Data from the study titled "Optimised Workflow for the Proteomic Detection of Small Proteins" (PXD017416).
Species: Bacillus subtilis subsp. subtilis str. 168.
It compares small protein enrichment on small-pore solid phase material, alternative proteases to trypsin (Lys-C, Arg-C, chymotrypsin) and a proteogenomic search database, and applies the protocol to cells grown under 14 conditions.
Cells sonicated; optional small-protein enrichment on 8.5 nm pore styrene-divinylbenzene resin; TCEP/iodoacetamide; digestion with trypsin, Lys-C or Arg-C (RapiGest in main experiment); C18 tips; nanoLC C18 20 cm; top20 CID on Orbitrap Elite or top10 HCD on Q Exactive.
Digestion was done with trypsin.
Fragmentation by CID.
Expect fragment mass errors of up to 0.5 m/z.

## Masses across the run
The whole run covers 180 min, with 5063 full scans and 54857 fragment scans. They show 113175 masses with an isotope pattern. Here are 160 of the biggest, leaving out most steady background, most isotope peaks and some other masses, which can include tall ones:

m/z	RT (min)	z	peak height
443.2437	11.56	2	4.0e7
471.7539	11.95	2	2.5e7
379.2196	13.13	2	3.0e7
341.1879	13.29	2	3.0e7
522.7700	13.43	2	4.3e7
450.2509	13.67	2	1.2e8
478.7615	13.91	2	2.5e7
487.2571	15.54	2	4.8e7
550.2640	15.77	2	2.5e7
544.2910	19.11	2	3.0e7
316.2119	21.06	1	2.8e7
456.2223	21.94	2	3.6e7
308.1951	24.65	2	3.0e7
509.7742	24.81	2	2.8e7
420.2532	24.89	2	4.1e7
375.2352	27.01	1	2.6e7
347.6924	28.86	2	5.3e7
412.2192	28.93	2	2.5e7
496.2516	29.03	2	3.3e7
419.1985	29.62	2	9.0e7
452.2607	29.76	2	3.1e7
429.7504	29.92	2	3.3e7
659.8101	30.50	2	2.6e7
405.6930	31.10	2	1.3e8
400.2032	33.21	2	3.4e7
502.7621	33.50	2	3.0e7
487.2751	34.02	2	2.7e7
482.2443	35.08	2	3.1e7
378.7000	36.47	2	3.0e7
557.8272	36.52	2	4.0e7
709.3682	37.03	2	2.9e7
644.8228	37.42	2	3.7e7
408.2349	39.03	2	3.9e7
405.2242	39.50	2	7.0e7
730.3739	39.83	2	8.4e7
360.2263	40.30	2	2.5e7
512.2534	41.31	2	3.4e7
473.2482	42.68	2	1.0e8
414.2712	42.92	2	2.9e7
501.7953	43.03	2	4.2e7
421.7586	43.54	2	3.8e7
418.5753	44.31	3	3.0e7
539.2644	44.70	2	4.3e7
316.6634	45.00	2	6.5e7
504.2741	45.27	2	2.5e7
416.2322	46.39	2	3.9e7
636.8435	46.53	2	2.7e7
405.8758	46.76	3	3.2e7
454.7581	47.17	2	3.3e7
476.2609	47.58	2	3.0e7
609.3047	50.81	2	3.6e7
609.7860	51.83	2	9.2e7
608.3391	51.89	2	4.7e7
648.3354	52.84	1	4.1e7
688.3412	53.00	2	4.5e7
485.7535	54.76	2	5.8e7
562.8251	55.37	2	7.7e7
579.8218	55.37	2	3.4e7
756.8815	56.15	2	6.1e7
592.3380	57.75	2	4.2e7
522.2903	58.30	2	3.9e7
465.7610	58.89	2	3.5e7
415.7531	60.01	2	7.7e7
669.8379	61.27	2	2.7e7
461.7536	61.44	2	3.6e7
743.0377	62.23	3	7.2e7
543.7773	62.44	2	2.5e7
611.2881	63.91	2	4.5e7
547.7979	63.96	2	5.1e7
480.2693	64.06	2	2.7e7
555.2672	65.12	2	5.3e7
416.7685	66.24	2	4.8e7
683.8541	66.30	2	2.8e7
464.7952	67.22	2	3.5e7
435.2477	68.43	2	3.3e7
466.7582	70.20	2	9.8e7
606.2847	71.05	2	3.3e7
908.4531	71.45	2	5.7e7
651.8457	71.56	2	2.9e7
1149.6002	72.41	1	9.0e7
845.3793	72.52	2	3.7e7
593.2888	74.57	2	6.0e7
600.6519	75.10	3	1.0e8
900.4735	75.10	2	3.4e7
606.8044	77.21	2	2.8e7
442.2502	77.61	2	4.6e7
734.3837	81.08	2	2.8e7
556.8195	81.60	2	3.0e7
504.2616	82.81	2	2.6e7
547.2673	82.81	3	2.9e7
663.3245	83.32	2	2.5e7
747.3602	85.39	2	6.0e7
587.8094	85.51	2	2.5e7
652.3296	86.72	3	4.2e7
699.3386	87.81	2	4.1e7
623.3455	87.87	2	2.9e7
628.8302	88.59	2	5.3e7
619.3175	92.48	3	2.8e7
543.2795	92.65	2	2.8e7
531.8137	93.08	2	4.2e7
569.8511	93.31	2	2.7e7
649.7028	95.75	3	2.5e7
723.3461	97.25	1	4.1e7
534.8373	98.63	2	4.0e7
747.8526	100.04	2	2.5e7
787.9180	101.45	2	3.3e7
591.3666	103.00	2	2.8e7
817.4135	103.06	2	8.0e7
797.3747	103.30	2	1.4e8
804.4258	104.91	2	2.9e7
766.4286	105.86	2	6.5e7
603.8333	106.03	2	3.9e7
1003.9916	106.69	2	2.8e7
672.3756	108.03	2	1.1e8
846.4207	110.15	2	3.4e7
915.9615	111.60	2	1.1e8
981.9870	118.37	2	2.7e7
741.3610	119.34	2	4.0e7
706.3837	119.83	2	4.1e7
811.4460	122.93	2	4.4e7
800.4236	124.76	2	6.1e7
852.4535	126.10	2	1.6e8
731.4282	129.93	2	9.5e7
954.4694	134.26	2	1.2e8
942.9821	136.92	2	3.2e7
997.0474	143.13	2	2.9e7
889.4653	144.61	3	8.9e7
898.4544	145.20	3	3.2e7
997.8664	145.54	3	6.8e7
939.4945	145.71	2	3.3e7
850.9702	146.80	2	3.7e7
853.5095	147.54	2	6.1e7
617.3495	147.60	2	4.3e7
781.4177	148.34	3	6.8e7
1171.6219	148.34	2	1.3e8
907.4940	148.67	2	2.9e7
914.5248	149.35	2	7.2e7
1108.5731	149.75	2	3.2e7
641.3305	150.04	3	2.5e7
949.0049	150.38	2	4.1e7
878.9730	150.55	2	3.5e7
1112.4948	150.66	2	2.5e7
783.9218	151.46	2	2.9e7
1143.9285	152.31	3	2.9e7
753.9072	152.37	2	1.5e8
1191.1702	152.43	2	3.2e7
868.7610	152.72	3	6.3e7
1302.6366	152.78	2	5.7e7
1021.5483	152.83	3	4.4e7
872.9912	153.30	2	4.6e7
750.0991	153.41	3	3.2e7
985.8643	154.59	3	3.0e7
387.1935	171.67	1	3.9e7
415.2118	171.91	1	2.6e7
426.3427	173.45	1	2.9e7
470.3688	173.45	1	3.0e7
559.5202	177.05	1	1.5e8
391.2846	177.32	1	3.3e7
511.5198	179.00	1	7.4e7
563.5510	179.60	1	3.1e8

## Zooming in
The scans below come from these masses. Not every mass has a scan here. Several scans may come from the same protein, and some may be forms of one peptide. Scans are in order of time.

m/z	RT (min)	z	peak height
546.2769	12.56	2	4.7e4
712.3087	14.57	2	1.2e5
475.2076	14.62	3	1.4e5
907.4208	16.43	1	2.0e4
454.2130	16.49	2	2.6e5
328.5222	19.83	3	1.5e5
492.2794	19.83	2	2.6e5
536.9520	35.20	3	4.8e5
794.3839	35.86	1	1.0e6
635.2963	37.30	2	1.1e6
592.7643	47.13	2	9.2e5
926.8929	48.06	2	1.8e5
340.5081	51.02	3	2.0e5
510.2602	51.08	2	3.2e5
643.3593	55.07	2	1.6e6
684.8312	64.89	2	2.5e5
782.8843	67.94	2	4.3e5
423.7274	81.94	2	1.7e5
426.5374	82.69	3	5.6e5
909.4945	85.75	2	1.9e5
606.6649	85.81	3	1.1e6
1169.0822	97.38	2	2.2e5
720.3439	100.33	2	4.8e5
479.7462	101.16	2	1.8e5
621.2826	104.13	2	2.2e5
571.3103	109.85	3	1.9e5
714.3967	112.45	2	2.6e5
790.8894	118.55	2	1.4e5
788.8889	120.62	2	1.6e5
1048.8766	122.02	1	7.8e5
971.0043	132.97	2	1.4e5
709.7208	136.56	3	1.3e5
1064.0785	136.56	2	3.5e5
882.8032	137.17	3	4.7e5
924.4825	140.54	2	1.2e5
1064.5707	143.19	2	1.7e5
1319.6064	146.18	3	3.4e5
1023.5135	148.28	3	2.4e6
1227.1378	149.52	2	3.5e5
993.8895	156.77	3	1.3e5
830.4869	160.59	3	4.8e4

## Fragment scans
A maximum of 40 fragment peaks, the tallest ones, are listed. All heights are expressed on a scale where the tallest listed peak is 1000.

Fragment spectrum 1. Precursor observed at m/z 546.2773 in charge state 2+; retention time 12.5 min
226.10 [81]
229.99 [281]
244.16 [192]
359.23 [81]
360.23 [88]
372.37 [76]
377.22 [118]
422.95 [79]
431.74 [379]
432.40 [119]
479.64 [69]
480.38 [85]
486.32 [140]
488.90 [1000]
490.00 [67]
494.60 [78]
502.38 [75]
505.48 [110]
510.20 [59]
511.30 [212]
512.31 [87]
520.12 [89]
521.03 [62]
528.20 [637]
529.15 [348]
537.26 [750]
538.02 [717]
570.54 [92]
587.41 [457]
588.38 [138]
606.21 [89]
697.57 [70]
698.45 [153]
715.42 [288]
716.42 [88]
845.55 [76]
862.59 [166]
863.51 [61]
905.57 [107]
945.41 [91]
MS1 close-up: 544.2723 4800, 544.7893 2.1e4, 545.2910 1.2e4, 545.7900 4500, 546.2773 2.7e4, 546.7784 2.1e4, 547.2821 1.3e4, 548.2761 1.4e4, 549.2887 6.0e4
Putative IDs: not identified

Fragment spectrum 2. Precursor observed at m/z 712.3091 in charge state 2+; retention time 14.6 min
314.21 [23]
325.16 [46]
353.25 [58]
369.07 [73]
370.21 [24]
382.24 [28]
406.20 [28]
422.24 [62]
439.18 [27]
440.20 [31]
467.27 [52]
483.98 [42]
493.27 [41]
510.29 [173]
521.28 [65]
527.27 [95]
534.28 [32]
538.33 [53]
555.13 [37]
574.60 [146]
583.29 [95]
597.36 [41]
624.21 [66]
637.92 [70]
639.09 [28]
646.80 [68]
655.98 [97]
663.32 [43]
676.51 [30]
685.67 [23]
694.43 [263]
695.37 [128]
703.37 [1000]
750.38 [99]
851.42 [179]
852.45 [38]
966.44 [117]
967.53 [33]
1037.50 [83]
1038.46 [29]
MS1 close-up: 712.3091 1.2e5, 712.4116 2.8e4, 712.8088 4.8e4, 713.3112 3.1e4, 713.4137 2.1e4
Putative IDs:
- EEQADTSEQHHI, almost certain
Fragment matches: 369.07 is b3-H2O | 406.20 is y3 | 440.20 is b4-H2O | 510.29 is y9-H2O(2+) | 534.28 is y4 | 555.13 is b5-H2O | 583.29 is y10(2+) | 663.32 is y5 | 703.37 is parent-H2O(2+) | 750.38 is y6 | 851.42 is y7 | 852.45 is y7 M+1 | 966.44 is y8 | 967.53 is y8 M+1 | 1037.50 is y9 | 1038.46 is y9 M+1

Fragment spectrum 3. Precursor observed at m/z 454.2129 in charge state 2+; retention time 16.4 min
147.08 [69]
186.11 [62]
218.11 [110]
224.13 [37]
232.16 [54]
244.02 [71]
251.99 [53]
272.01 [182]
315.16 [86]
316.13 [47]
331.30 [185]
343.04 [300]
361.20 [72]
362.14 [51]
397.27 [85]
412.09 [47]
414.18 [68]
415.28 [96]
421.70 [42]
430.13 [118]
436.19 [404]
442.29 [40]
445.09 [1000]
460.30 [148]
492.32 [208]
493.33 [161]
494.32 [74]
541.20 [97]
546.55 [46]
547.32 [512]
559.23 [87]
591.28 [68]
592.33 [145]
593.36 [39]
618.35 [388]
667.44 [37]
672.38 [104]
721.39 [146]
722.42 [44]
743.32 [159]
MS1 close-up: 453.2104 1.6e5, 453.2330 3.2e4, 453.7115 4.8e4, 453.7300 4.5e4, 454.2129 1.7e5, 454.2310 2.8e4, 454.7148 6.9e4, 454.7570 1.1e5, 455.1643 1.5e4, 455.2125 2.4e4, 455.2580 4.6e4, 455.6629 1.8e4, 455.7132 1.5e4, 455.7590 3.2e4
Putative IDs:
- EC[Carbamidomethyl]ASELAK, almost certain
Fragment matches: 147.08 is y1 | 218.11 is y2 | 272.01 is b2-H2O | 331.30 is y3 | 343.04 is b3-H2O | 361.20 is b3 | 430.13 is b4-H2O | 442.29 is y4-H2O | 445.09 is parent-H2O(2+) | 460.30 is y4 | 547.32 is y5 | 559.23 is b5-H2O | 618.35 is y6 | 743.32 is b7-H2O

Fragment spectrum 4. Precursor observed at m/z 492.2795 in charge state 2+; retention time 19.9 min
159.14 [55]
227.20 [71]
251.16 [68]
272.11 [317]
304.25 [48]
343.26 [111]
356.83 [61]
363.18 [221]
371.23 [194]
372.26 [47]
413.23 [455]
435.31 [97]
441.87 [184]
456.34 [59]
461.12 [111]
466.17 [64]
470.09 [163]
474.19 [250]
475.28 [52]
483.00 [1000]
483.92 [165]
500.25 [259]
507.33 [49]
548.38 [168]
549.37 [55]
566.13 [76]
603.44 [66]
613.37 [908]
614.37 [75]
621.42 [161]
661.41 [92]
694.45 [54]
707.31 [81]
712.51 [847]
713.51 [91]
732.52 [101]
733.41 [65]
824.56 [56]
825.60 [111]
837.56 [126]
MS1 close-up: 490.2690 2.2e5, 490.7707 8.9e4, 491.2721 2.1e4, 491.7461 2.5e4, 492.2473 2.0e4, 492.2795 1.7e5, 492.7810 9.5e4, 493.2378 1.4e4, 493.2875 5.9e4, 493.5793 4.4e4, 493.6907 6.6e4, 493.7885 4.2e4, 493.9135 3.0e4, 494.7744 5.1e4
Putative IDs:
- TGLVIHSEK, almost certain
Fragment matches: 159.14 is b2 | 272.11 is b3 | 343.26 is a4 | 356.83 is y6(2+) | 363.18 is y3 | 371.23 is b4 | 372.26 is b4 M+1 | 413.23 is y7(2+) | 441.87 is y8(2+) | 456.34 is a5 | 483.00 is parent-H2O(2+) | 500.25 is y4 | 603.44 is b6-H2O | 613.37 is y5 | 614.37 is y5 M+1 | 621.42 is b6 | 694.45 is y6-H2O | 712.51 is y6 | 713.51 is y6 M+1 | 825.60 is y7 | 837.56 is b8

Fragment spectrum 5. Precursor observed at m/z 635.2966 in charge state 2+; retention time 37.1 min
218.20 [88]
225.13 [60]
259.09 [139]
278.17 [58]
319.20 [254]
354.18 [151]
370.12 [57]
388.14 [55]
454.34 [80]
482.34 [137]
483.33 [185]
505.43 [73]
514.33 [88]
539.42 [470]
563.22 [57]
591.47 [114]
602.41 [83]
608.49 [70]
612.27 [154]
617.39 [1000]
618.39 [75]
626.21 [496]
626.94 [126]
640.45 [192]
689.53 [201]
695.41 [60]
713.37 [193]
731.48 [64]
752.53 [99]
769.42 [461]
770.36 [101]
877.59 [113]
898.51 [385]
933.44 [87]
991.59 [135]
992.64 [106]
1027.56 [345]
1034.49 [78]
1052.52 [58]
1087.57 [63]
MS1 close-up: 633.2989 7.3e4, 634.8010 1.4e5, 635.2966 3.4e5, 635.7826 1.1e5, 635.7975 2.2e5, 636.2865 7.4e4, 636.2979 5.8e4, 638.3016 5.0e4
Putative IDs:
- ELEEETGYTAK, almost certain
Fragment matches: 218.20 is y2 | 225.13 is b2-H2O | 319.20 is y3 | 354.18 is b3-H2O | 482.34 is y4 | 483.33 is b4-H2O | 505.43 is y9-H2O(2+) | 514.33 is y9(2+) | 539.42 is y5 | 612.27 is b5-H2O | 626.21 is parent-H2O(2+) | 640.45 is y6 | 713.37 is b6-H2O | 731.48 is b6 | 769.42 is y7 | 898.51 is y8 | 933.44 is b8-H2O | 1027.56 is y9 | 1034.49 is b9-H2O | 1052.52 is b9

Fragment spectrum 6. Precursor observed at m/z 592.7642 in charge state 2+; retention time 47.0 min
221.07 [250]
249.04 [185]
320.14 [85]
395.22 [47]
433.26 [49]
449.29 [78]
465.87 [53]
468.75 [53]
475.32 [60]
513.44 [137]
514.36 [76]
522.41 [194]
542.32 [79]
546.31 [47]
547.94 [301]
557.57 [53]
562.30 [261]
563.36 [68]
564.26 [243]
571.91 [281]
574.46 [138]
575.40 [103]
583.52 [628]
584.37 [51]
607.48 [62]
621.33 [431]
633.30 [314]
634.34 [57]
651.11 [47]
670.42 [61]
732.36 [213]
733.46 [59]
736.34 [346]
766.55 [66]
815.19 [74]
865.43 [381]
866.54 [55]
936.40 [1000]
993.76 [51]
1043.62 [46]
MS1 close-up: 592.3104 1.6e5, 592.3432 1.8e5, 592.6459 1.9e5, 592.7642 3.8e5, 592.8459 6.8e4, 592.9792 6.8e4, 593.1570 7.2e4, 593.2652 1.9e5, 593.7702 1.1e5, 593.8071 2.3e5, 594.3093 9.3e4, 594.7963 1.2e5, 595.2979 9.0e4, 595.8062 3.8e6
Putative IDs:
- TFAEDPEGYR, almost certain
Fragment matches: 221.07 is a2 | 249.04 is b2 | 320.14 is b3 | 395.22 is y3 | 433.26 is y7(2+) | 449.29 is b4 | 468.75 is y8(2+) | 542.32 is y9(2+) | 546.31 is b5-H2O | 564.26 is b5 | 583.52 is parent-H2O(2+) | 621.33 is y5 | 633.30 is a6 | 736.34 is y6 | 865.43 is y7 | 866.54 is y7 M+1 | 936.40 is y8

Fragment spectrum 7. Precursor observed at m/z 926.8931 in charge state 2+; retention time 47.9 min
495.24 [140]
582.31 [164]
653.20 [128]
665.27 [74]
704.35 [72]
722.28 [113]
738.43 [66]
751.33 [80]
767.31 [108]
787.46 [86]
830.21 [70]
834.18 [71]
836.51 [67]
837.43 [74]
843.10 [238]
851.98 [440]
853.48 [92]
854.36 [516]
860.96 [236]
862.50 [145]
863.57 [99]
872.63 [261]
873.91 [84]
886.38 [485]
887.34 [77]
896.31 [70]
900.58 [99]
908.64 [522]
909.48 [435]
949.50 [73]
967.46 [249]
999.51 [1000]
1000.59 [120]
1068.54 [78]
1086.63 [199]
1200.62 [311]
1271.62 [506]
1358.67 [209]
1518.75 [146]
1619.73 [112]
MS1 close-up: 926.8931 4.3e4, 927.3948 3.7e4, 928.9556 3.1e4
Putative IDs: unassigned

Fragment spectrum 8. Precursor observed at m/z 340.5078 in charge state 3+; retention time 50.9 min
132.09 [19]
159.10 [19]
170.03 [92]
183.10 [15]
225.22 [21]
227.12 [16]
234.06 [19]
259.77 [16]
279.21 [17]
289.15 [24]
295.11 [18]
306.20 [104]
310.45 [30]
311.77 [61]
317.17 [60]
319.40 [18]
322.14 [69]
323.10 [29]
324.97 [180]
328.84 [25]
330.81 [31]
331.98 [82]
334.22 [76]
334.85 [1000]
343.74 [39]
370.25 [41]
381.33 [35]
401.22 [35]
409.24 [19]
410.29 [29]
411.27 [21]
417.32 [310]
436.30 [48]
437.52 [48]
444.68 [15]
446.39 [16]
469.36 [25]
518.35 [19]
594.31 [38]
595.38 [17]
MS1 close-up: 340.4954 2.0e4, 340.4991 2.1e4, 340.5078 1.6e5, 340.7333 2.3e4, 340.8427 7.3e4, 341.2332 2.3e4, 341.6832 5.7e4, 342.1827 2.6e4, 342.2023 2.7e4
Putative IDs:
- WFPAHFSK, almost certain
Fragment matches: 306.20 is a2 | 334.22 is b2 | 334.85 is parent-H2O(3+) | 343.74 is y6(2+) | 381.33 is y3 | 417.32 is y7(2+)

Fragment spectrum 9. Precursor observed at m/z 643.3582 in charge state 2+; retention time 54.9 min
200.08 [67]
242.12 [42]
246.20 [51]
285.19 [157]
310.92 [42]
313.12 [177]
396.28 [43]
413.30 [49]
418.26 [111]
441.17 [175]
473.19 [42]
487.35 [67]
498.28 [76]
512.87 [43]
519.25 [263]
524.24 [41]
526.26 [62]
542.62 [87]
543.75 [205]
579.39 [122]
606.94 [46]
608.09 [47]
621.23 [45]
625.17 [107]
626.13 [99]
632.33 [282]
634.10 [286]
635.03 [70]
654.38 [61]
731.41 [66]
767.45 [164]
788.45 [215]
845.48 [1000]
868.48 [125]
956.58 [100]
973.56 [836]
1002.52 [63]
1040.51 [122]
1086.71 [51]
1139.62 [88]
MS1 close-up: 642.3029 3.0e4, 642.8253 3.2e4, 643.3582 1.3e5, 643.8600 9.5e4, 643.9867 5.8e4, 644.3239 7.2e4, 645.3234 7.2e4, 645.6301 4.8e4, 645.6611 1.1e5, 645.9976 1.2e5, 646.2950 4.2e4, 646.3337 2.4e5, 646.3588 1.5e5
Putative IDs: unknown

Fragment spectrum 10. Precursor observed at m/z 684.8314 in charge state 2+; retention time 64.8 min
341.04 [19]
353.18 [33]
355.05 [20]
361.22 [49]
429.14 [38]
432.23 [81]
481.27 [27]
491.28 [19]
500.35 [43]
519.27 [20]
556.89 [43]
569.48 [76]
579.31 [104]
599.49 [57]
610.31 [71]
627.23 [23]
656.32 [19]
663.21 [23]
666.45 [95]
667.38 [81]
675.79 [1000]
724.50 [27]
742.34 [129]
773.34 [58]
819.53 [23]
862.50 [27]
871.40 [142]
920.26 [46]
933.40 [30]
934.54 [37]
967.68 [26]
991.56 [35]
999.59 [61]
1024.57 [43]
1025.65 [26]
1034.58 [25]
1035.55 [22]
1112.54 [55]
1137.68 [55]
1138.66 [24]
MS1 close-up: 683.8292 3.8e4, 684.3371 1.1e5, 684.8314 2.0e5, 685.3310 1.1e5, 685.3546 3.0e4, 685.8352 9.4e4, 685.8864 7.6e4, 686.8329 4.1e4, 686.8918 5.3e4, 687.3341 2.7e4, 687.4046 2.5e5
Putative IDs:
- QQLQEYFAGER, almost certain
Fragment matches: 353.18 is b3-NH3 | 361.22 is y3 | 432.23 is y4 | 481.27 is b4-NH3 | 500.35 is y8(2+) | 556.89 is y9(2+) | 579.31 is y5 | 610.31 is b5-NH3 | 627.23 is b5 | 675.79 is parent-H2O(2+) | 724.50 is y6-H2O | 742.34 is y6 | 773.34 is b6-NH3 | 871.40 is y7 | 991.56 is b8-NH3 | 999.59 is y8 | 1112.54 is y9

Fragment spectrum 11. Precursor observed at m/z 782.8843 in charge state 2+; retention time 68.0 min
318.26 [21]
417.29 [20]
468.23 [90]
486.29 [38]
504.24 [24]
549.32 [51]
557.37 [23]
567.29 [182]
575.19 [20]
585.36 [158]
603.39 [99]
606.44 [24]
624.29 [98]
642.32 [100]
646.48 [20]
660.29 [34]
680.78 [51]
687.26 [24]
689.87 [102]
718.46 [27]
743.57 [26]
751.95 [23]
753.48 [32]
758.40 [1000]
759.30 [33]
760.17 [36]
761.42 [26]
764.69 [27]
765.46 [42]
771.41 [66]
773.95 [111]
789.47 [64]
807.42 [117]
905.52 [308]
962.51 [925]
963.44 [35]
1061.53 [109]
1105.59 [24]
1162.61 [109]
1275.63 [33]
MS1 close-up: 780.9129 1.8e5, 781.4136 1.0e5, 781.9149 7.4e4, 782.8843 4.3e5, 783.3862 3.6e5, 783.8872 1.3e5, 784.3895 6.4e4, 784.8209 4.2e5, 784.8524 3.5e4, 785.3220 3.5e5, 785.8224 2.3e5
Putative IDs:
- SVSETVGFPNSAVDR, almost certain
Fragment matches: 486.29 is b5-H2O | 504.24 is b5 | 585.36 is b6-H2O | 603.39 is b6 | 642.32 is b7-H2O | 660.29 is b7 | 689.87 is y13(2+) | 758.40 is y7 | 759.30 is y7 M+1 | 773.95 is parent-H2O(2+) | 789.47 is b8-H2O | 807.42 is b8 | 905.52 is y8 | 962.51 is y9 | 963.44 is y9 M+1 | 1061.53 is y10 | 1105.59 is b11 | 1162.61 is y11 | 1275.63 is b13

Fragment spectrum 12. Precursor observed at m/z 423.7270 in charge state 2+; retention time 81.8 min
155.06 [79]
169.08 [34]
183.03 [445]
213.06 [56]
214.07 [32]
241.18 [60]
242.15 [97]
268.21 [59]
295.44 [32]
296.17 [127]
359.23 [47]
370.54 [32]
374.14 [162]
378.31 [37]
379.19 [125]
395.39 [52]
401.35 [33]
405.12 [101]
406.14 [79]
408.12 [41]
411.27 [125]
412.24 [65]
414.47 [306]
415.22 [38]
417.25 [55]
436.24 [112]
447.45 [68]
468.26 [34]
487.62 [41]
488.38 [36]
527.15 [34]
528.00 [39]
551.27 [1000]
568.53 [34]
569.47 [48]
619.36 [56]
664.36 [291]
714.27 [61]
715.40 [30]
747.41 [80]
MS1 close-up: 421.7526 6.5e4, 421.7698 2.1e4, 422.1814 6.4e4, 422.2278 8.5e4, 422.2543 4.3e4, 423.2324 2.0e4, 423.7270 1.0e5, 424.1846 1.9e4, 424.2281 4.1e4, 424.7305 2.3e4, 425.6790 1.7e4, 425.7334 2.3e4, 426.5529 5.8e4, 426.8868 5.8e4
Putative IDs: unassigned

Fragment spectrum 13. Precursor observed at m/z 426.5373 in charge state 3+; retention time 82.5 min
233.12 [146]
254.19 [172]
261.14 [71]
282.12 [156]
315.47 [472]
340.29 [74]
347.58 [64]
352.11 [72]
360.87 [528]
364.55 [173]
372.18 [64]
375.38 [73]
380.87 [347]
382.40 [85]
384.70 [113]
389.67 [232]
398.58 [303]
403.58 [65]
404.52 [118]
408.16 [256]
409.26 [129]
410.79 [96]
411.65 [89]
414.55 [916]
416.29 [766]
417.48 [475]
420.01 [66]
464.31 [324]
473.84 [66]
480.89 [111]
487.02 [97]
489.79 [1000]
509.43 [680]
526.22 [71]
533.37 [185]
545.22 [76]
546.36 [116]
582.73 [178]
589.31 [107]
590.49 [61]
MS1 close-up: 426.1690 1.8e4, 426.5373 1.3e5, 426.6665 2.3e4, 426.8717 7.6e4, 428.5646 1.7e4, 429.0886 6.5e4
Putative IDs: no peptide assigned

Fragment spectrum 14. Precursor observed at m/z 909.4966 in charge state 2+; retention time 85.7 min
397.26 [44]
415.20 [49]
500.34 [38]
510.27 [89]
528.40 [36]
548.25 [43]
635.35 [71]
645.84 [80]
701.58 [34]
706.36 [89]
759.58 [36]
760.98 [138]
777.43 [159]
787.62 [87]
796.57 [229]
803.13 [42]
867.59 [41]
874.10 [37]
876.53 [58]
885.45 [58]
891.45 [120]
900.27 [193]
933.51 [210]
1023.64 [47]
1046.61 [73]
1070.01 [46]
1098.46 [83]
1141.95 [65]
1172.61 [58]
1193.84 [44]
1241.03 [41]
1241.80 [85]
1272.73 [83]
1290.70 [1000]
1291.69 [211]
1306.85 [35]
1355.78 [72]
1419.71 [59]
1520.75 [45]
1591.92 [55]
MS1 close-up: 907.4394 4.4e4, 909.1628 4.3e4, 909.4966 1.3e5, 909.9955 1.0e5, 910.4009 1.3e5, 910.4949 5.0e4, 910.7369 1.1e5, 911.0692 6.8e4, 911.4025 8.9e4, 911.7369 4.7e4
Putative IDs:
- IIATEPFLGVAASHTYK, almost certain
Fragment matches: 500.34 is a5 | 510.27 is b5-H2O | 528.40 is b5 | 548.25 is y4 | 635.35 is y5 | 645.84 is y12(2+) | 701.58 is y13-H2O(2+) | 706.36 is y6 | 760.98 is y14(2+) | 777.43 is y7 | 787.62 is y15-H2O(2+) | 796.57 is y15(2+) | 867.59 is b8-H2O | 876.53 is y8 | 885.45 is b8 | 900.27 is parent-H2O(2+) | 933.51 is y9 | 1023.64 is b10-H2O | 1046.61 is y10 | 1272.73 is y12-H2O | 1290.70 is y12 | 1291.69 is y12 M+1 | 1419.71 is y13 | 1520.75 is y14 | 1591.92 is y15

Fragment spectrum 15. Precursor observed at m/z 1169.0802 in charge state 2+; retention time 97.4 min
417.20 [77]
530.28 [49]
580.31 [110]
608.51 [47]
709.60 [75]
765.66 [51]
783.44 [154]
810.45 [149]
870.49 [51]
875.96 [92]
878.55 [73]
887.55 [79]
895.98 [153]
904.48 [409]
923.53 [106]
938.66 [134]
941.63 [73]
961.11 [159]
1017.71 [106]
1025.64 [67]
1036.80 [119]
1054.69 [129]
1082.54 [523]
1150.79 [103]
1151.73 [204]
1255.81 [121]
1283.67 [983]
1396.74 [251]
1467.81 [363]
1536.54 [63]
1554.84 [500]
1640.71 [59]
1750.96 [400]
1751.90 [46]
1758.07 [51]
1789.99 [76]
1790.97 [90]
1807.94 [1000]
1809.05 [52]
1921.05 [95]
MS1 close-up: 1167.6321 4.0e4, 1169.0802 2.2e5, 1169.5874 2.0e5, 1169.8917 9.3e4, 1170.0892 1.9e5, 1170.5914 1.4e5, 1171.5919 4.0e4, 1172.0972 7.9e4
Putative IDs:
- SSEIIGPVSAINSGSQTEELYR, almost certain
Fragment matches: 417.20 is b4 | 530.28 is b5 | 580.31 is y4 | 709.60 is y5 | 765.66 is b8-H2O | 783.44 is b8 | 810.45 is y6 | 870.49 is b9 | 875.96 is y16(2+) | 904.48 is y17(2+) | 923.53 is b10-H2O | 938.66 is y7 | 941.63 is b10 | 961.11 is y18(2+) | 1017.71 is y19(2+) | 1025.64 is y8 | 1054.69 is b11 | 1082.54 is y9 | 1150.79 is b12-H2O | 1151.73 is b12-NH3 | 1255.81 is b13 | 1283.67 is y11 | 1396.74 is y12 | 1467.81 is y13 | 1554.84 is y14 | 1750.96 is y16 | 1751.90 is y16 M+1 | 1758.07 is b18 | 1789.99 is y17-H2O | 1807.94 is y17 | 1809.05 is y17 M+1 | 1921.05 is y18

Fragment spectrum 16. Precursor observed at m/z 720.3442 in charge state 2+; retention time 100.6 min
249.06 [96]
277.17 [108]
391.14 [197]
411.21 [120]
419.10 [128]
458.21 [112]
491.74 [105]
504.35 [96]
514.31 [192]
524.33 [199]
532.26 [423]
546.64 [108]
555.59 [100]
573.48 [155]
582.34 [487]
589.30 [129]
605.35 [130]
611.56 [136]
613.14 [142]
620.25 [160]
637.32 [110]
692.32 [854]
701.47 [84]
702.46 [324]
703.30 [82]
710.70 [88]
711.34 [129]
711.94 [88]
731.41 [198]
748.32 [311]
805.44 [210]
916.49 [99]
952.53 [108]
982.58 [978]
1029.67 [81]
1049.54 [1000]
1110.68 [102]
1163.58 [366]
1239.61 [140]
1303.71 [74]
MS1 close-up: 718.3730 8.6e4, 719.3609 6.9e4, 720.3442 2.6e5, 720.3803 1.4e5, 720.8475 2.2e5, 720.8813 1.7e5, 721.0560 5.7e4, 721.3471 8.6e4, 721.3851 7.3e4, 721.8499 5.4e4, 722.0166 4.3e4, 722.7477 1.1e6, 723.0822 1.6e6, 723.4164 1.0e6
Putative IDs:
- FENPFISDDVTR, almost certain
Fragment matches: 249.06 is a2 | 277.17 is b2 | 391.14 is b3 | 573.48 is y10-H2O(2+) | 582.34 is y10(2+) | 605.35 is y5 | 692.32 is y6 | 711.34 is parent-H2O(2+) | 731.41 is b6-NH3 | 748.32 is b6 | 805.44 is y7 | 952.53 is y8 | 1049.54 is y9 | 1163.58 is y10

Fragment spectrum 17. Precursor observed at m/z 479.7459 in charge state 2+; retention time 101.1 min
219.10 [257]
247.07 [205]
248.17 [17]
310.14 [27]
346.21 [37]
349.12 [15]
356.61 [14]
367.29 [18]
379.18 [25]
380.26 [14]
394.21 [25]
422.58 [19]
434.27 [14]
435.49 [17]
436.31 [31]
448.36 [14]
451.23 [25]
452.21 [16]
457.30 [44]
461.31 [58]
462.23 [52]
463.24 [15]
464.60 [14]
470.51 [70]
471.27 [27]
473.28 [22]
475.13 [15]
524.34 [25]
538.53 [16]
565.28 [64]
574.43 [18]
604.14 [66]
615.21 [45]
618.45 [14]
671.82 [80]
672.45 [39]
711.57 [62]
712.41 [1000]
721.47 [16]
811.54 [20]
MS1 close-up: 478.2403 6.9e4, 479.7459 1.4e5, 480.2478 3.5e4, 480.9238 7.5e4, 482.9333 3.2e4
Putative IDs:
- FVFWMTK, almost certain
Fragment matches: 219.10 is a2 | 247.07 is b2 | 379.18 is y3 | 394.21 is b3 | 565.28 is y4 | 712.41 is y5 | 811.54 is y6

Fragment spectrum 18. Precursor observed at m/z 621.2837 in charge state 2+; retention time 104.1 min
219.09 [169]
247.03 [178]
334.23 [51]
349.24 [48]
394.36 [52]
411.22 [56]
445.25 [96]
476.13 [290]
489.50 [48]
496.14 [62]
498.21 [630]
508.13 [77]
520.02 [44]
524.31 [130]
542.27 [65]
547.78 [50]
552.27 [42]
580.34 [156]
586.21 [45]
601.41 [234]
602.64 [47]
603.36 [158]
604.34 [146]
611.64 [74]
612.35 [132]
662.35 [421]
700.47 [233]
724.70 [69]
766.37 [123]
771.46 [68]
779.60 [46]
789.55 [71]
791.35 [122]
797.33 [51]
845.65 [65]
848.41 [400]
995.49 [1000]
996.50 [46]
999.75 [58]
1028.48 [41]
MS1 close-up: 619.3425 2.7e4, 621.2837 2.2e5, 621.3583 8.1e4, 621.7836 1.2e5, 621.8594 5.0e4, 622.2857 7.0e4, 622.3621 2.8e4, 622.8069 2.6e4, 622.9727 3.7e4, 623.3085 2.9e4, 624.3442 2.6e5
Putative IDs:
- FVFGEWN[Deamidated]GER, highly likely
Fragment matches: 219.09 is a2 | 247.03 is b2 | 394.36 is b3 | 476.13 is y4 | 498.21 is y8(2+) | 547.78 is y9(2+) | 552.27 is a5 | 580.34 is b5 | 612.35 is parent-H2O(2+) | 662.35 is y5 | 766.37 is b6 | 791.35 is y6 | 848.41 is y7 | 995.49 is y8 | 996.50 is y8 M+1

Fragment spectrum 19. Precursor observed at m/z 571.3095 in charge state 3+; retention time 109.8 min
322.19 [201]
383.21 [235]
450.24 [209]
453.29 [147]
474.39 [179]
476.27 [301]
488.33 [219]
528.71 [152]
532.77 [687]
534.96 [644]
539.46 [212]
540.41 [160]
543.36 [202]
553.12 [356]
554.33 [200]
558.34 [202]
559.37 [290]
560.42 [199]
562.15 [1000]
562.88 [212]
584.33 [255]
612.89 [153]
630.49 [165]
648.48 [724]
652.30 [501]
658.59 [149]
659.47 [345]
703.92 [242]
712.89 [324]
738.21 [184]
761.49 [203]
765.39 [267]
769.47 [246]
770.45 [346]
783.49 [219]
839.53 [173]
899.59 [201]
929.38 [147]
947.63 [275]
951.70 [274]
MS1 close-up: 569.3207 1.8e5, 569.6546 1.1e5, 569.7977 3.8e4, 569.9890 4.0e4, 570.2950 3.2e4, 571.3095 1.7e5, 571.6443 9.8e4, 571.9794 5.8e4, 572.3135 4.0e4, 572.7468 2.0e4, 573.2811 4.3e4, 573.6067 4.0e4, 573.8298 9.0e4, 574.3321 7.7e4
Putative IDs:
- HTAQTLIGEIC[Carbamidomethyl]TVLR, almost certain
Fragment matches: 383.21 is b7(2+) | 474.39 is y8(2+) | 476.27 is b9(2+) | 488.33 is y4 | 532.77 is b10(2+) | 539.46 is b5 | 612.89 is b11(2+) | 630.49 is y5-H2O | 648.48 is y5 | 652.30 is b6 | 703.92 is b13-H2O(2+) | 712.89 is b13(2+) | 761.49 is y6 | 765.39 is b7 | 769.47 is b14(2+) | 947.63 is y8 | 951.70 is b9

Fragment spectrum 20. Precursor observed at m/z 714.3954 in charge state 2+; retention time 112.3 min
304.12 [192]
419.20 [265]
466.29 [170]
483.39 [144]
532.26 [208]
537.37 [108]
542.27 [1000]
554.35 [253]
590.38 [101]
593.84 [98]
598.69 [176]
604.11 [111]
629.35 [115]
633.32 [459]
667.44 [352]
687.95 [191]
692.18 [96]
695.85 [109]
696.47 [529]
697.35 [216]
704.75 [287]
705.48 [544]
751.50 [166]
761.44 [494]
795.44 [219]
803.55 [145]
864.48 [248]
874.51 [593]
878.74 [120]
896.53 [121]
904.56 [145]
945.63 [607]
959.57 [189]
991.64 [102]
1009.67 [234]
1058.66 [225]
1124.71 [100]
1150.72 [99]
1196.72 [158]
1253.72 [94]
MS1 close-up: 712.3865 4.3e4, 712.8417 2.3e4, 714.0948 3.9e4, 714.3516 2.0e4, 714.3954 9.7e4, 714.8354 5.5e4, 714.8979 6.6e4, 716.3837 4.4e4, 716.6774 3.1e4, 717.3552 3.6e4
Putative IDs:
- GLAQLALQTLDER, almost certain
Fragment matches: 304.12 is y2 | 419.20 is y3 | 466.29 is b5-NH3 | 483.39 is b5 | 532.26 is y4 | 537.37 is b6-NH3 | 554.35 is b6 | 593.84 is y10(2+) | 629.35 is y11(2+) | 633.32 is y5 | 667.44 is b7 | 705.48 is parent-H2O(2+) | 761.44 is y6 | 795.44 is b8 | 874.51 is y7 | 896.53 is b9 | 945.63 is y8 | 991.64 is b10-H2O | 1009.67 is b10 | 1058.66 is y9 | 1124.71 is b11 | 1253.72 is b12

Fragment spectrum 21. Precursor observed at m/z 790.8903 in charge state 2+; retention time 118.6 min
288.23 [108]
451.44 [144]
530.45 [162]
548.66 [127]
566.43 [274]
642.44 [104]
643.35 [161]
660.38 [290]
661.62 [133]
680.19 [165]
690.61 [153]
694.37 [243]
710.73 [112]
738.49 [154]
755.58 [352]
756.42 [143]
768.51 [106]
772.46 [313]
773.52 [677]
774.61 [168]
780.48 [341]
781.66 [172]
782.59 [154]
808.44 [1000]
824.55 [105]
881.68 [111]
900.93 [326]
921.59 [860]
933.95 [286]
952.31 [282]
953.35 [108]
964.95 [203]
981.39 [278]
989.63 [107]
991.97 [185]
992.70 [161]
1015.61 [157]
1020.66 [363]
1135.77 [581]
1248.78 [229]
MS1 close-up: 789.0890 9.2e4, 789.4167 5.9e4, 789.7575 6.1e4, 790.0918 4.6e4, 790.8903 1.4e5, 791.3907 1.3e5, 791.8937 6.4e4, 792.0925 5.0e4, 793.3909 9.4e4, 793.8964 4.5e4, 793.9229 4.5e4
Putative IDs:
- SNMLDVLNQDYIR, almost certain
Fragment matches: 288.23 is y2 | 451.44 is y3 | 566.43 is y4 | 642.44 is b6-H2O | 643.35 is b6-NH3 | 660.38 is b6 | 690.61 is y11(2+) | 694.37 is y5 | 738.49 is y12-H2O(2+) | 773.52 is b7 | 774.61 is b7 M+1 | 808.44 is y6 | 921.59 is y7 | 1015.61 is b9 | 1020.66 is y8 | 1135.77 is y9 | 1248.78 is y10

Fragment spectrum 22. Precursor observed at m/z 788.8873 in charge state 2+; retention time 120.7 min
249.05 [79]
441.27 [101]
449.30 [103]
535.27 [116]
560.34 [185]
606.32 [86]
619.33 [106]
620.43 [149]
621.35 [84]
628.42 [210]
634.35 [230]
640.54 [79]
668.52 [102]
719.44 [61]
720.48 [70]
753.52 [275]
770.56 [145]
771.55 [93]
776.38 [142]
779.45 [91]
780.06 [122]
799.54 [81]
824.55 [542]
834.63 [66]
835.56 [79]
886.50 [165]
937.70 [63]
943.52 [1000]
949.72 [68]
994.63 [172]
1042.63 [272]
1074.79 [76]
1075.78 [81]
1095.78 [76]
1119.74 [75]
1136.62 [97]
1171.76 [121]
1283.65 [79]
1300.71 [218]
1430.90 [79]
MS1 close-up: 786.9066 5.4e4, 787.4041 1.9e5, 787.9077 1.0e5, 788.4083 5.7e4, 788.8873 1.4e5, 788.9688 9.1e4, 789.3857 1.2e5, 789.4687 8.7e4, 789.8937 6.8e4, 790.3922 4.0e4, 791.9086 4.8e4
Putative IDs:
- YIEEVGSMNIFFK, almost certain
Fragment matches: 441.27 is y3 | 535.27 is b4 | 606.32 is a5 | 634.35 is b5 | 668.52 is y5 | 780.06 is parent-H2O(2+) | 799.54 is y6 | 886.50 is y7 | 943.52 is y8 | 1042.63 is y9 | 1119.74 is b10-NH3 | 1136.62 is b10 | 1171.76 is y10 | 1300.71 is y11 | 1430.90 is b12

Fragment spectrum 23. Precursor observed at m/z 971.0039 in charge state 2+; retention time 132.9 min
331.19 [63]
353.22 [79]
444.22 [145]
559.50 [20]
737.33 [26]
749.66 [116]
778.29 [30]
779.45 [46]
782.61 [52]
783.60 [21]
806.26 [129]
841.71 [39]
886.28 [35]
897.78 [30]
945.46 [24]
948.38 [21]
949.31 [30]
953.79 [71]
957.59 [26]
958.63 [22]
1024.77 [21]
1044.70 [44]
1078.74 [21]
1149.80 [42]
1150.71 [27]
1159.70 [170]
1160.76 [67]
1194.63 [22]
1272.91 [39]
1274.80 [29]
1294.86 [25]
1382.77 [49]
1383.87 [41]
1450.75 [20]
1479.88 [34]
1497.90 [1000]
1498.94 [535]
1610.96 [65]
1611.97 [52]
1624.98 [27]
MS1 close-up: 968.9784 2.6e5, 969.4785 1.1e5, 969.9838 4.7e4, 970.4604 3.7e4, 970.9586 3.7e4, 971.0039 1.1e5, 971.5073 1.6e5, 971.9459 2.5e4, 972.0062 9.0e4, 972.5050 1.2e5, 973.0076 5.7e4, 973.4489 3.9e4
Putative IDs:
- [Carbamidomethyl]-LC[Carbamidomethyl]IPQIDEEQVLEGLK, highly likely
Fragment matches: 331.19 is b2 | 444.22 is b3 | 559.50 is y5 | 749.66 is y13(2+) | 782.61 is b6 | 783.60 is b6 M+1 | 806.26 is y14(2+) | 886.28 is y15(2+) | 1044.70 is y9 | 1159.70 is y10 | 1160.76 is y10 M+1 | 1272.91 is y11 | 1382.77 is b11 | 1479.88 is y13-H2O | 1497.90 is y13 | 1498.94 is y13 M+1 | 1610.96 is y14 | 1611.97 is y14 M+1 | 1624.98 is b13

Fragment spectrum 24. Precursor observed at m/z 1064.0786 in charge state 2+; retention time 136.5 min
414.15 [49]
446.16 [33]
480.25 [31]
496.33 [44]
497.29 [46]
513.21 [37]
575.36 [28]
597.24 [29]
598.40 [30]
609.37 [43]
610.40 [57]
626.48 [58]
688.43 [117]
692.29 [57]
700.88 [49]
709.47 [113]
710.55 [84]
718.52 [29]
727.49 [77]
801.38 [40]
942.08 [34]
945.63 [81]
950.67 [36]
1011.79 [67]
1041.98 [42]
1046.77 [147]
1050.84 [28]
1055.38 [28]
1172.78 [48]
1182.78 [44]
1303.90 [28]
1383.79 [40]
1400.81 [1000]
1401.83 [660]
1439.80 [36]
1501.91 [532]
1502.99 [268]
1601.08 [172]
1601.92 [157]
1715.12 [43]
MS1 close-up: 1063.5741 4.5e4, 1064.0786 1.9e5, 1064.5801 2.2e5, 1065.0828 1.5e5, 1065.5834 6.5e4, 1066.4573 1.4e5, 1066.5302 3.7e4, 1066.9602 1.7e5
Putative IDs:
- INGEIVTPMLNGSILEGITR, almost certain
Fragment matches: 414.15 is b4 | 575.36 is y5 | 598.40 is a6 | 609.37 is b6-NH3 | 626.48 is b6 | 688.43 is y6 | 700.88 is y13(2+) | 709.47 is b7-H2O | 727.49 is b7 | 945.63 is y9 | 950.67 is y18(2+) | 1055.38 is parent-H2O(2+) | 1172.78 is y11 | 1182.78 is b11 | 1303.90 is y12 | 1383.79 is y13-NH3 | 1400.81 is y13 | 1401.83 is y13 M+1 | 1439.80 is b14 | 1501.91 is y14 | 1502.99 is y14 M+1 | 1601.08 is y15 | 1601.92 is y15 M+1

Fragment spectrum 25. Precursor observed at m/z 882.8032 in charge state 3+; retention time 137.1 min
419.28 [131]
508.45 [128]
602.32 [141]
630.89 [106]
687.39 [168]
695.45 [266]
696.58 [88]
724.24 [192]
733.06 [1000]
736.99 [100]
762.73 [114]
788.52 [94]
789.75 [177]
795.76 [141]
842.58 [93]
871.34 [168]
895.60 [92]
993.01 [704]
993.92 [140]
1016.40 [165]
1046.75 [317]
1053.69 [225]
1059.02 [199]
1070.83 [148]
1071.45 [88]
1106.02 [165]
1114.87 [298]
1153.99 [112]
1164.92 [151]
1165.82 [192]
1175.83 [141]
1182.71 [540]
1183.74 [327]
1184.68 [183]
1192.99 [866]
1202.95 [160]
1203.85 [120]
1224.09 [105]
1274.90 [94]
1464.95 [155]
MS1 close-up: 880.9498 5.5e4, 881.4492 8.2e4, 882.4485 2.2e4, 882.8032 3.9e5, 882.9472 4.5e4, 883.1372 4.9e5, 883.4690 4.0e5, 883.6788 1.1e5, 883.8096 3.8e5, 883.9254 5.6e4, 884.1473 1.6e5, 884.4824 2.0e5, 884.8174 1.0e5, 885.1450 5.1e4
Putative IDs:
- QLVAIDKDWIPNAEGTSLYIRPF, highly likely
Fragment matches: 419.28 is y3 | 508.45 is b5-NH3 | 695.45 is y5 | 696.58 is y5 M+1 | 733.06 is y13(2+) or b13(2+) | 788.52 is b14-H2O(2+) | 789.75 is y14(2+) | 795.76 is b21(3+) | 895.60 is y7 | 1053.69 is y9 | 1114.87 is b20(2+) | 1153.99 is y20(2+) | 1165.82 is b10-NH3 or y10-NH3 | 1182.71 is y10 or b10 | 1192.99 is b21(2+) | 1464.95 is b13 or y13

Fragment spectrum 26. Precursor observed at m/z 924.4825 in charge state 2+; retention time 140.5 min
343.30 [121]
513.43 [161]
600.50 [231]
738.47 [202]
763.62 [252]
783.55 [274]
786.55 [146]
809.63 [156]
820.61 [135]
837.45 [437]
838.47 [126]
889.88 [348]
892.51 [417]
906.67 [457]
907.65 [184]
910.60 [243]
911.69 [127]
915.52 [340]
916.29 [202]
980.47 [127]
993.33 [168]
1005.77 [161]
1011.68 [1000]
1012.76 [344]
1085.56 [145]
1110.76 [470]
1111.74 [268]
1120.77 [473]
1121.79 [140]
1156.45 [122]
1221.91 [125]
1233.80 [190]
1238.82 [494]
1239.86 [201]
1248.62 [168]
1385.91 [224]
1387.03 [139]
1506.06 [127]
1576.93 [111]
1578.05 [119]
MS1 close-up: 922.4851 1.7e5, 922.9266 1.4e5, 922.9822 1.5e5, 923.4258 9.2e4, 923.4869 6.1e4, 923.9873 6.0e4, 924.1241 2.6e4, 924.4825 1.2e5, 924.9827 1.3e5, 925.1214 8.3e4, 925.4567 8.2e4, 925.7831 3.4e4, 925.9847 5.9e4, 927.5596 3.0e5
Putative IDs:
- QMLELLDIEYSGLAPR, almost certain
Fragment matches: 343.30 is y3 | 513.43 is y5 | 600.50 is y6 | 738.47 is y13(2+) | 763.62 is y7 | 892.51 is y8 | 915.52 is parent-H2O(2+) | 1005.77 is y9 | 1085.56 is b9 | 1120.77 is y10 | 1121.79 is y10 M+1 | 1233.80 is y11 | 1248.62 is b10 | 1506.06 is b13 | 1576.93 is b14 | 1578.05 is b14 M+1

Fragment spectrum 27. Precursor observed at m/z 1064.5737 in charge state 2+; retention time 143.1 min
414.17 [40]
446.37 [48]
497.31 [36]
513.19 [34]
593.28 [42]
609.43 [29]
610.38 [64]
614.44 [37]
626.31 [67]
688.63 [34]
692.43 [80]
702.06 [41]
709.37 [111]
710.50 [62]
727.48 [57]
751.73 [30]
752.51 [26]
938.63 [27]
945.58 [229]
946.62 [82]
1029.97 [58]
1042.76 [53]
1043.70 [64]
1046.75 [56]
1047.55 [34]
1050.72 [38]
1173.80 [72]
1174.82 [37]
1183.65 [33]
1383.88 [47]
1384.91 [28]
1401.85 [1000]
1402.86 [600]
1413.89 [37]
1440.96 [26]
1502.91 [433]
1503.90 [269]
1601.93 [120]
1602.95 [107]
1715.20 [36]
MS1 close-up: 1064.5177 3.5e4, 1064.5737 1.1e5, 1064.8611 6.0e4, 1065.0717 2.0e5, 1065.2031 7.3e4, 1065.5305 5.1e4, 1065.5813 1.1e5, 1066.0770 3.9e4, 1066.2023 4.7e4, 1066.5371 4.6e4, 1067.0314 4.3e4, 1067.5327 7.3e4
Compared with scan 24, the neutral mass is about 0.99 Da heavier. Recurring here: scan 24's b4, b6, b7, y6 and y9.
Putative IDs:
- INGEIVTPMLN[Deamidated]GSILEGITR, highly likely
Fragment matches: 414.17 is b4 | 446.37 is y4 | 609.43 is b6-NH3 | 626.31 is b6 | 688.63 is y6 | 692.43 is y13-H2O(2+) | 709.37 is b7-H2O | 727.48 is b7 | 938.63 is b9-NH3 | 945.58 is y9 | 946.62 is y9 M+1 | 1042.76 is y10-H2O | 1043.70 is y10-NH3 | 1050.72 is b10-H2O | 1173.80 is y11 | 1174.82 is y11 M+1 | 1183.65 is b11 | 1383.88 is y13-H2O | 1384.91 is y13-H2O M+1 | 1401.85 is y13 | 1402.86 is y13 M+1 | 1440.96 is b14 | 1502.91 is y14 | 1503.90 is y14 M+1 | 1601.93 is y15 | 1602.95 is y15 M+1

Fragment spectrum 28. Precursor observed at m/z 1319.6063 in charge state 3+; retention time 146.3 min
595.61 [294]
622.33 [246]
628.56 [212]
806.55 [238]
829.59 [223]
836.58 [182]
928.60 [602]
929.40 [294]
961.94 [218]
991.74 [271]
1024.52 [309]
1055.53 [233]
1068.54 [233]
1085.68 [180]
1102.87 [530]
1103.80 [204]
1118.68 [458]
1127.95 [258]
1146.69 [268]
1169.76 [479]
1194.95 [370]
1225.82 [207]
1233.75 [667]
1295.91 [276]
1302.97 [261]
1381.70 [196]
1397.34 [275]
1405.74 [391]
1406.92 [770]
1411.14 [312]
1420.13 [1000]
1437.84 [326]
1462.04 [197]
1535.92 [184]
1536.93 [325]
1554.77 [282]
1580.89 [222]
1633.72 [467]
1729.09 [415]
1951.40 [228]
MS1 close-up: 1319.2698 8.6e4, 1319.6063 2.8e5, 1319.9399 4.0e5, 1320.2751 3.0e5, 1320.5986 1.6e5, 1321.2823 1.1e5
Putative IDs: no confident match

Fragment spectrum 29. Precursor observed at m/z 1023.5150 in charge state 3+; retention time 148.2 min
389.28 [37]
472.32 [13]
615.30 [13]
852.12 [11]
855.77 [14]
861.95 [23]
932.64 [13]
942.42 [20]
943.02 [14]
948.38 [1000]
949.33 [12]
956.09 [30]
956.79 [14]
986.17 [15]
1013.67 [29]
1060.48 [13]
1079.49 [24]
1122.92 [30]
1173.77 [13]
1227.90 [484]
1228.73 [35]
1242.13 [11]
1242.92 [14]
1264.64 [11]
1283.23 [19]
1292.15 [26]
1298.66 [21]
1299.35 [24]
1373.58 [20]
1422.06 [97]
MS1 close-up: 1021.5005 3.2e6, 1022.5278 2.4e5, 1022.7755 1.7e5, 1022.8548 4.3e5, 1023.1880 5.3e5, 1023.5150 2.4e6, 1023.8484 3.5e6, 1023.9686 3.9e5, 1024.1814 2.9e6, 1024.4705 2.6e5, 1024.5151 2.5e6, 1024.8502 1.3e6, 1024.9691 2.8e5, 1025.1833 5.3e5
Putative IDs:
- IIPYQPLSMDPAAMVYHYGQTVFEGLK, highly likely
Fragment matches: 948.38 is y25(3+) | 1013.67 is y18(2+) | 1079.49 is y19(2+) | 1122.92 is y20(2+) | 1227.90 is y22(2+) | 1298.66 is a12 | 1422.06 is y25(2+)

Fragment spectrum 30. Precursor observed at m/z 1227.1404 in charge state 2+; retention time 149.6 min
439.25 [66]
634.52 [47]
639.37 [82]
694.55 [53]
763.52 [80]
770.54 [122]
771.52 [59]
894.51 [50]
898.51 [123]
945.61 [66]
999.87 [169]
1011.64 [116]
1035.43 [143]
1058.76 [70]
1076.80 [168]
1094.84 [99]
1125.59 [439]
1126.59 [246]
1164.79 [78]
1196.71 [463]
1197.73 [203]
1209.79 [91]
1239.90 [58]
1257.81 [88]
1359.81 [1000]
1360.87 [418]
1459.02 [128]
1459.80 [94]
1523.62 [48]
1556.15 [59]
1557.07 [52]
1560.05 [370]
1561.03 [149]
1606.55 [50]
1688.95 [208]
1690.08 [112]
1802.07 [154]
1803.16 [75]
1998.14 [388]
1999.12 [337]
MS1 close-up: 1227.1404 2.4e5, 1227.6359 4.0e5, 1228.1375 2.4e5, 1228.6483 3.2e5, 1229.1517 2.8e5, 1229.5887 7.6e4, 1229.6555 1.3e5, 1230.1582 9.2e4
Putative IDs:
- LSLAAPVLETVYANLQMYEAEK, almost certain
Fragment matches: 634.52 is b7-H2O | 639.37 is y5 | 770.54 is y6 | 894.51 is b9 | 898.51 is y7 | 999.87 is y17(2+) | 1011.64 is y8 | 1035.43 is y18(2+) | 1076.80 is b11-H2O | 1094.84 is b11 | 1125.59 is y9 | 1126.59 is y9 M+1 | 1196.71 is y10 | 1197.73 is y10 M+1 | 1239.90 is b12-H2O | 1257.81 is b12 | 1359.81 is y11 | 1360.87 is y11 M+1 | 1459.02 is y12 | 1556.15 is b15 | 1557.07 is b15 M+1 | 1560.05 is y13 | 1561.03 is y13 M+1 | 1688.95 is y14 | 1690.08 is y14 M+1 | 1802.07 is y15 | 1803.16 is y15 M+1 | 1998.14 is y17 | 1999.12 is y17 M+1

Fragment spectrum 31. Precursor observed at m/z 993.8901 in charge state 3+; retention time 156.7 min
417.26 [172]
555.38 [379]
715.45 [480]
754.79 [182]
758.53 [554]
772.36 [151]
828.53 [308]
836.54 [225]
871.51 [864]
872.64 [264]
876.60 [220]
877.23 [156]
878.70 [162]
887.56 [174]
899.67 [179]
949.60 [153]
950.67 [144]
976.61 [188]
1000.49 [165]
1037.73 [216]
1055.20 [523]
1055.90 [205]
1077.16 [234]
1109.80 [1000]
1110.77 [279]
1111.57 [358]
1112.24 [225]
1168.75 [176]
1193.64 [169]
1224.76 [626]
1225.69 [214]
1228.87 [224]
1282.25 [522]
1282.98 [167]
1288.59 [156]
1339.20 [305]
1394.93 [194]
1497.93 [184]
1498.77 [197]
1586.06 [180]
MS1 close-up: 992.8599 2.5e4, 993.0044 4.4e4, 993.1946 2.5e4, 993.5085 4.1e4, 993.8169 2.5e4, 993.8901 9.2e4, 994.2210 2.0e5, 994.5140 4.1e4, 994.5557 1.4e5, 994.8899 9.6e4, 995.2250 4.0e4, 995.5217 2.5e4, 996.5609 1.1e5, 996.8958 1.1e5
Putative IDs:
- LAEPALYIIDEPFLGLDPLAINALLER, highly likely
Fragment matches: 417.26 is y3 | 555.38 is y10(2+) | 715.45 is y6 | 754.79 is y14(2+) | 758.53 is b7 | 828.53 is y7 | 871.51 is b8 | 872.64 is b8 M+1 | 876.60 is y16(2+) | 878.70 is b16(2+) | 899.67 is y8 | 1055.20 is y19(2+) | 1109.80 is y10 | 1110.77 is y10 M+1 | 1111.57 is y20(2+) | 1193.64 is y21(2+) | 1224.76 is y11 | 1225.69 is y11 M+1 | 1228.87 is b11 | 1282.25 is b24(2+) | 1339.20 is b25(2+) | 1394.93 is y13 | 1586.06 is b14

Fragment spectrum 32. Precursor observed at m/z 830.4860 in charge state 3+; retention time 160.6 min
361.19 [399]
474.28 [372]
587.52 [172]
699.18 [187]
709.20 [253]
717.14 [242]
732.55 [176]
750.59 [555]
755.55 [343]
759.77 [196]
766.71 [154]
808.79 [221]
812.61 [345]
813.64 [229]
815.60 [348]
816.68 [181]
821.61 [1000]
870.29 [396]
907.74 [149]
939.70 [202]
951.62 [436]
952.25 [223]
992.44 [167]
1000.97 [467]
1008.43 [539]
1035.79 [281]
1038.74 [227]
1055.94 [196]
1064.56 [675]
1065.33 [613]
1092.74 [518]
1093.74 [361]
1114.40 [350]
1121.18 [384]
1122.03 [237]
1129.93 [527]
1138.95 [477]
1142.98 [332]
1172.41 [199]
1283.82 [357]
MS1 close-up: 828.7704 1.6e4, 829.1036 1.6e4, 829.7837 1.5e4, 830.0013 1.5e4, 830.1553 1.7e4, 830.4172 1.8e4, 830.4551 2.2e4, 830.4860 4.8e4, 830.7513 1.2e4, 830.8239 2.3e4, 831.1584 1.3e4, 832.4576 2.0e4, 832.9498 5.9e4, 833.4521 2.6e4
Putative IDs:
- LVGMSPAVALVTSGIGTLAYLLITK via the M+1 peak, almost certain
Fragment matches: 361.19 is y3 | 474.28 is y4 | 587.52 is y5 | 699.18 is b15(2+) | 717.14 is y14-H2O(2+) | 732.55 is y6-H2O | 750.59 is y6 | 755.55 is b8 | 766.71 is y15-H2O(2+) | 821.61 is y7 | 870.29 is b19(2+) | 939.70 is b10 | 951.62 is b20(2+) | 992.44 is y20-H2O(2+) | 1000.97 is y20(2+) | 1008.43 is b21(2+) | 1035.79 is y9 | 1038.74 is b11 | 1055.94 is b22-H2O(2+) | 1064.56 is b22(2+) | 1092.74 is y10 | 1093.74 is y10 M+1 | 1121.18 is b23(2+) | 1138.95 is y23(2+) | 1283.82 is b14

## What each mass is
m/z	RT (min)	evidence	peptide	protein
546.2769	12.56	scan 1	unknown	-
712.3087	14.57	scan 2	EEQADTSEQHHI	pyrP
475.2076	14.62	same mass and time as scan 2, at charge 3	EEQADTSEQHHI	pyrP
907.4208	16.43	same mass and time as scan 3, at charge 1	EC[Carbamidomethyl]ASELAK	cinA
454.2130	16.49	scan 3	EC[Carbamidomethyl]ASELAK	cinA
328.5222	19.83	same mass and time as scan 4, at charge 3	TGLVIHSEK	ykpB
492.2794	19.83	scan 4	TGLVIHSEK	ykpB
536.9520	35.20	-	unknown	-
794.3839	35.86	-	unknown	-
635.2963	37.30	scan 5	ELEEETGYTAK	nudF
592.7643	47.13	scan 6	TFAEDPEGYR	ecsA
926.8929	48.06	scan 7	unknown	-
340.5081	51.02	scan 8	WFPAHFSK	ecsA
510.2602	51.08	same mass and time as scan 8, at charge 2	WFPAHFSK	ecsA
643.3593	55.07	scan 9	unknown	-
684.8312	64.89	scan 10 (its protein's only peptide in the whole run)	QQLQEYFAGER	ogt (rests on one peptide)
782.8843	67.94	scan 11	SVSETVGFPNSAVDR	mtlD
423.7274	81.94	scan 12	unknown	-
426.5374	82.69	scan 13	unknown	-
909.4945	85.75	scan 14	IIATEPFLGVAASHTYK	ilvK
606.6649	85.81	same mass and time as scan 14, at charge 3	IIATEPFLGVAASHTYK	ilvK
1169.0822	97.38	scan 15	SSEIIGPVSAINSGSQTEELYR	mtlD
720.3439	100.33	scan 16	FENPFISDDVTR	mtlD
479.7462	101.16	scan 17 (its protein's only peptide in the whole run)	FVFWMTK	dltB (rests on one peptide)
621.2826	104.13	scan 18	FVFGEWN[Deamidated]GER	ykpB
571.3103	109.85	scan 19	HTAQTLIGEIC[Carbamidomethyl]TVLR	ykpB
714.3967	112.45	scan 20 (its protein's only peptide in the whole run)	GLAQLALQTLDER	ydgE (rests on one peptide)
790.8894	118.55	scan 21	SNMLDVLNQDYIR	appB
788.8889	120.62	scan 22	YIEEVGSMNIFFK	ilvK
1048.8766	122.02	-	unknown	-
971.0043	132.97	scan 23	[Carbamidomethyl]-LC[Carbamidomethyl]IPQIDEEQVLEGLK	ilvK
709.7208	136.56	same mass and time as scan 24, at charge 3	INGEIVTPMLNGSILEGITR	ilvK
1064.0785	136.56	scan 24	INGEIVTPMLNGSILEGITR	ilvK
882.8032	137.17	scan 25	QLVAIDKDWIPNAEGTSLYIRPF	ilvK
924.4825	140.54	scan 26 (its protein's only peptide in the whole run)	QMLELLDIEYSGLAPR	yunF (rests on one peptide)
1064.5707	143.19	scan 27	INGEIVTPMLN[Deamidated]GSILEGITR	ilvK
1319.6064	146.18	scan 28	unknown	-
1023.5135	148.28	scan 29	IIPYQPLSMDPAAMVYHYGQTVFEGLK	ilvK
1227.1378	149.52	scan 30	LSLAAPVLETVYANLQMYEAEK	ykpB
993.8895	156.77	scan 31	LAEPALYIIDEPFLGLDPLAINALLER	ecsA
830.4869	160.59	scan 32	LVGMSPAVALVTSGIGTLAYLLITK via the M+1 peak	pyrP

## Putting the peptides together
- Scans 2 and 32: 2 peptides of Uracil permease (pyrP, P39766). These scans cover residues 40-64 and 424-435 of its 435 residues.
- Scans 4, 18, 19 and 30: 4 peptides of Uncharacterized oxidoreductase YkpB (ykpB, O31717). These scans cover residues 41-49, 144-153, 213-227 and 282-303 of its 303 residues.
- Scans 6, 8 and 31: 3 peptides of ABC-type transporter ATP-binding protein EcsA (ecsA, P55339). These scans cover residues 66-75, 130-137 and 150-176 of its 247 residues.
- Scans 11, 15 and 16: 3 peptides of Mannitol-1-phosphate 5-dehydrogenase (mtlD, P42957). These scans cover residues 56-77, 144-158 and 278-289 of its 373 residues.
- Scans 14, 22, 23, 24, 25, 27 and 29: 6 peptides of Branched-chain-amino-acid aminotransferase 2 (ilvK, P39576). These scans cover residues 49-75, 103-158 and 230-262 of its 363 residues.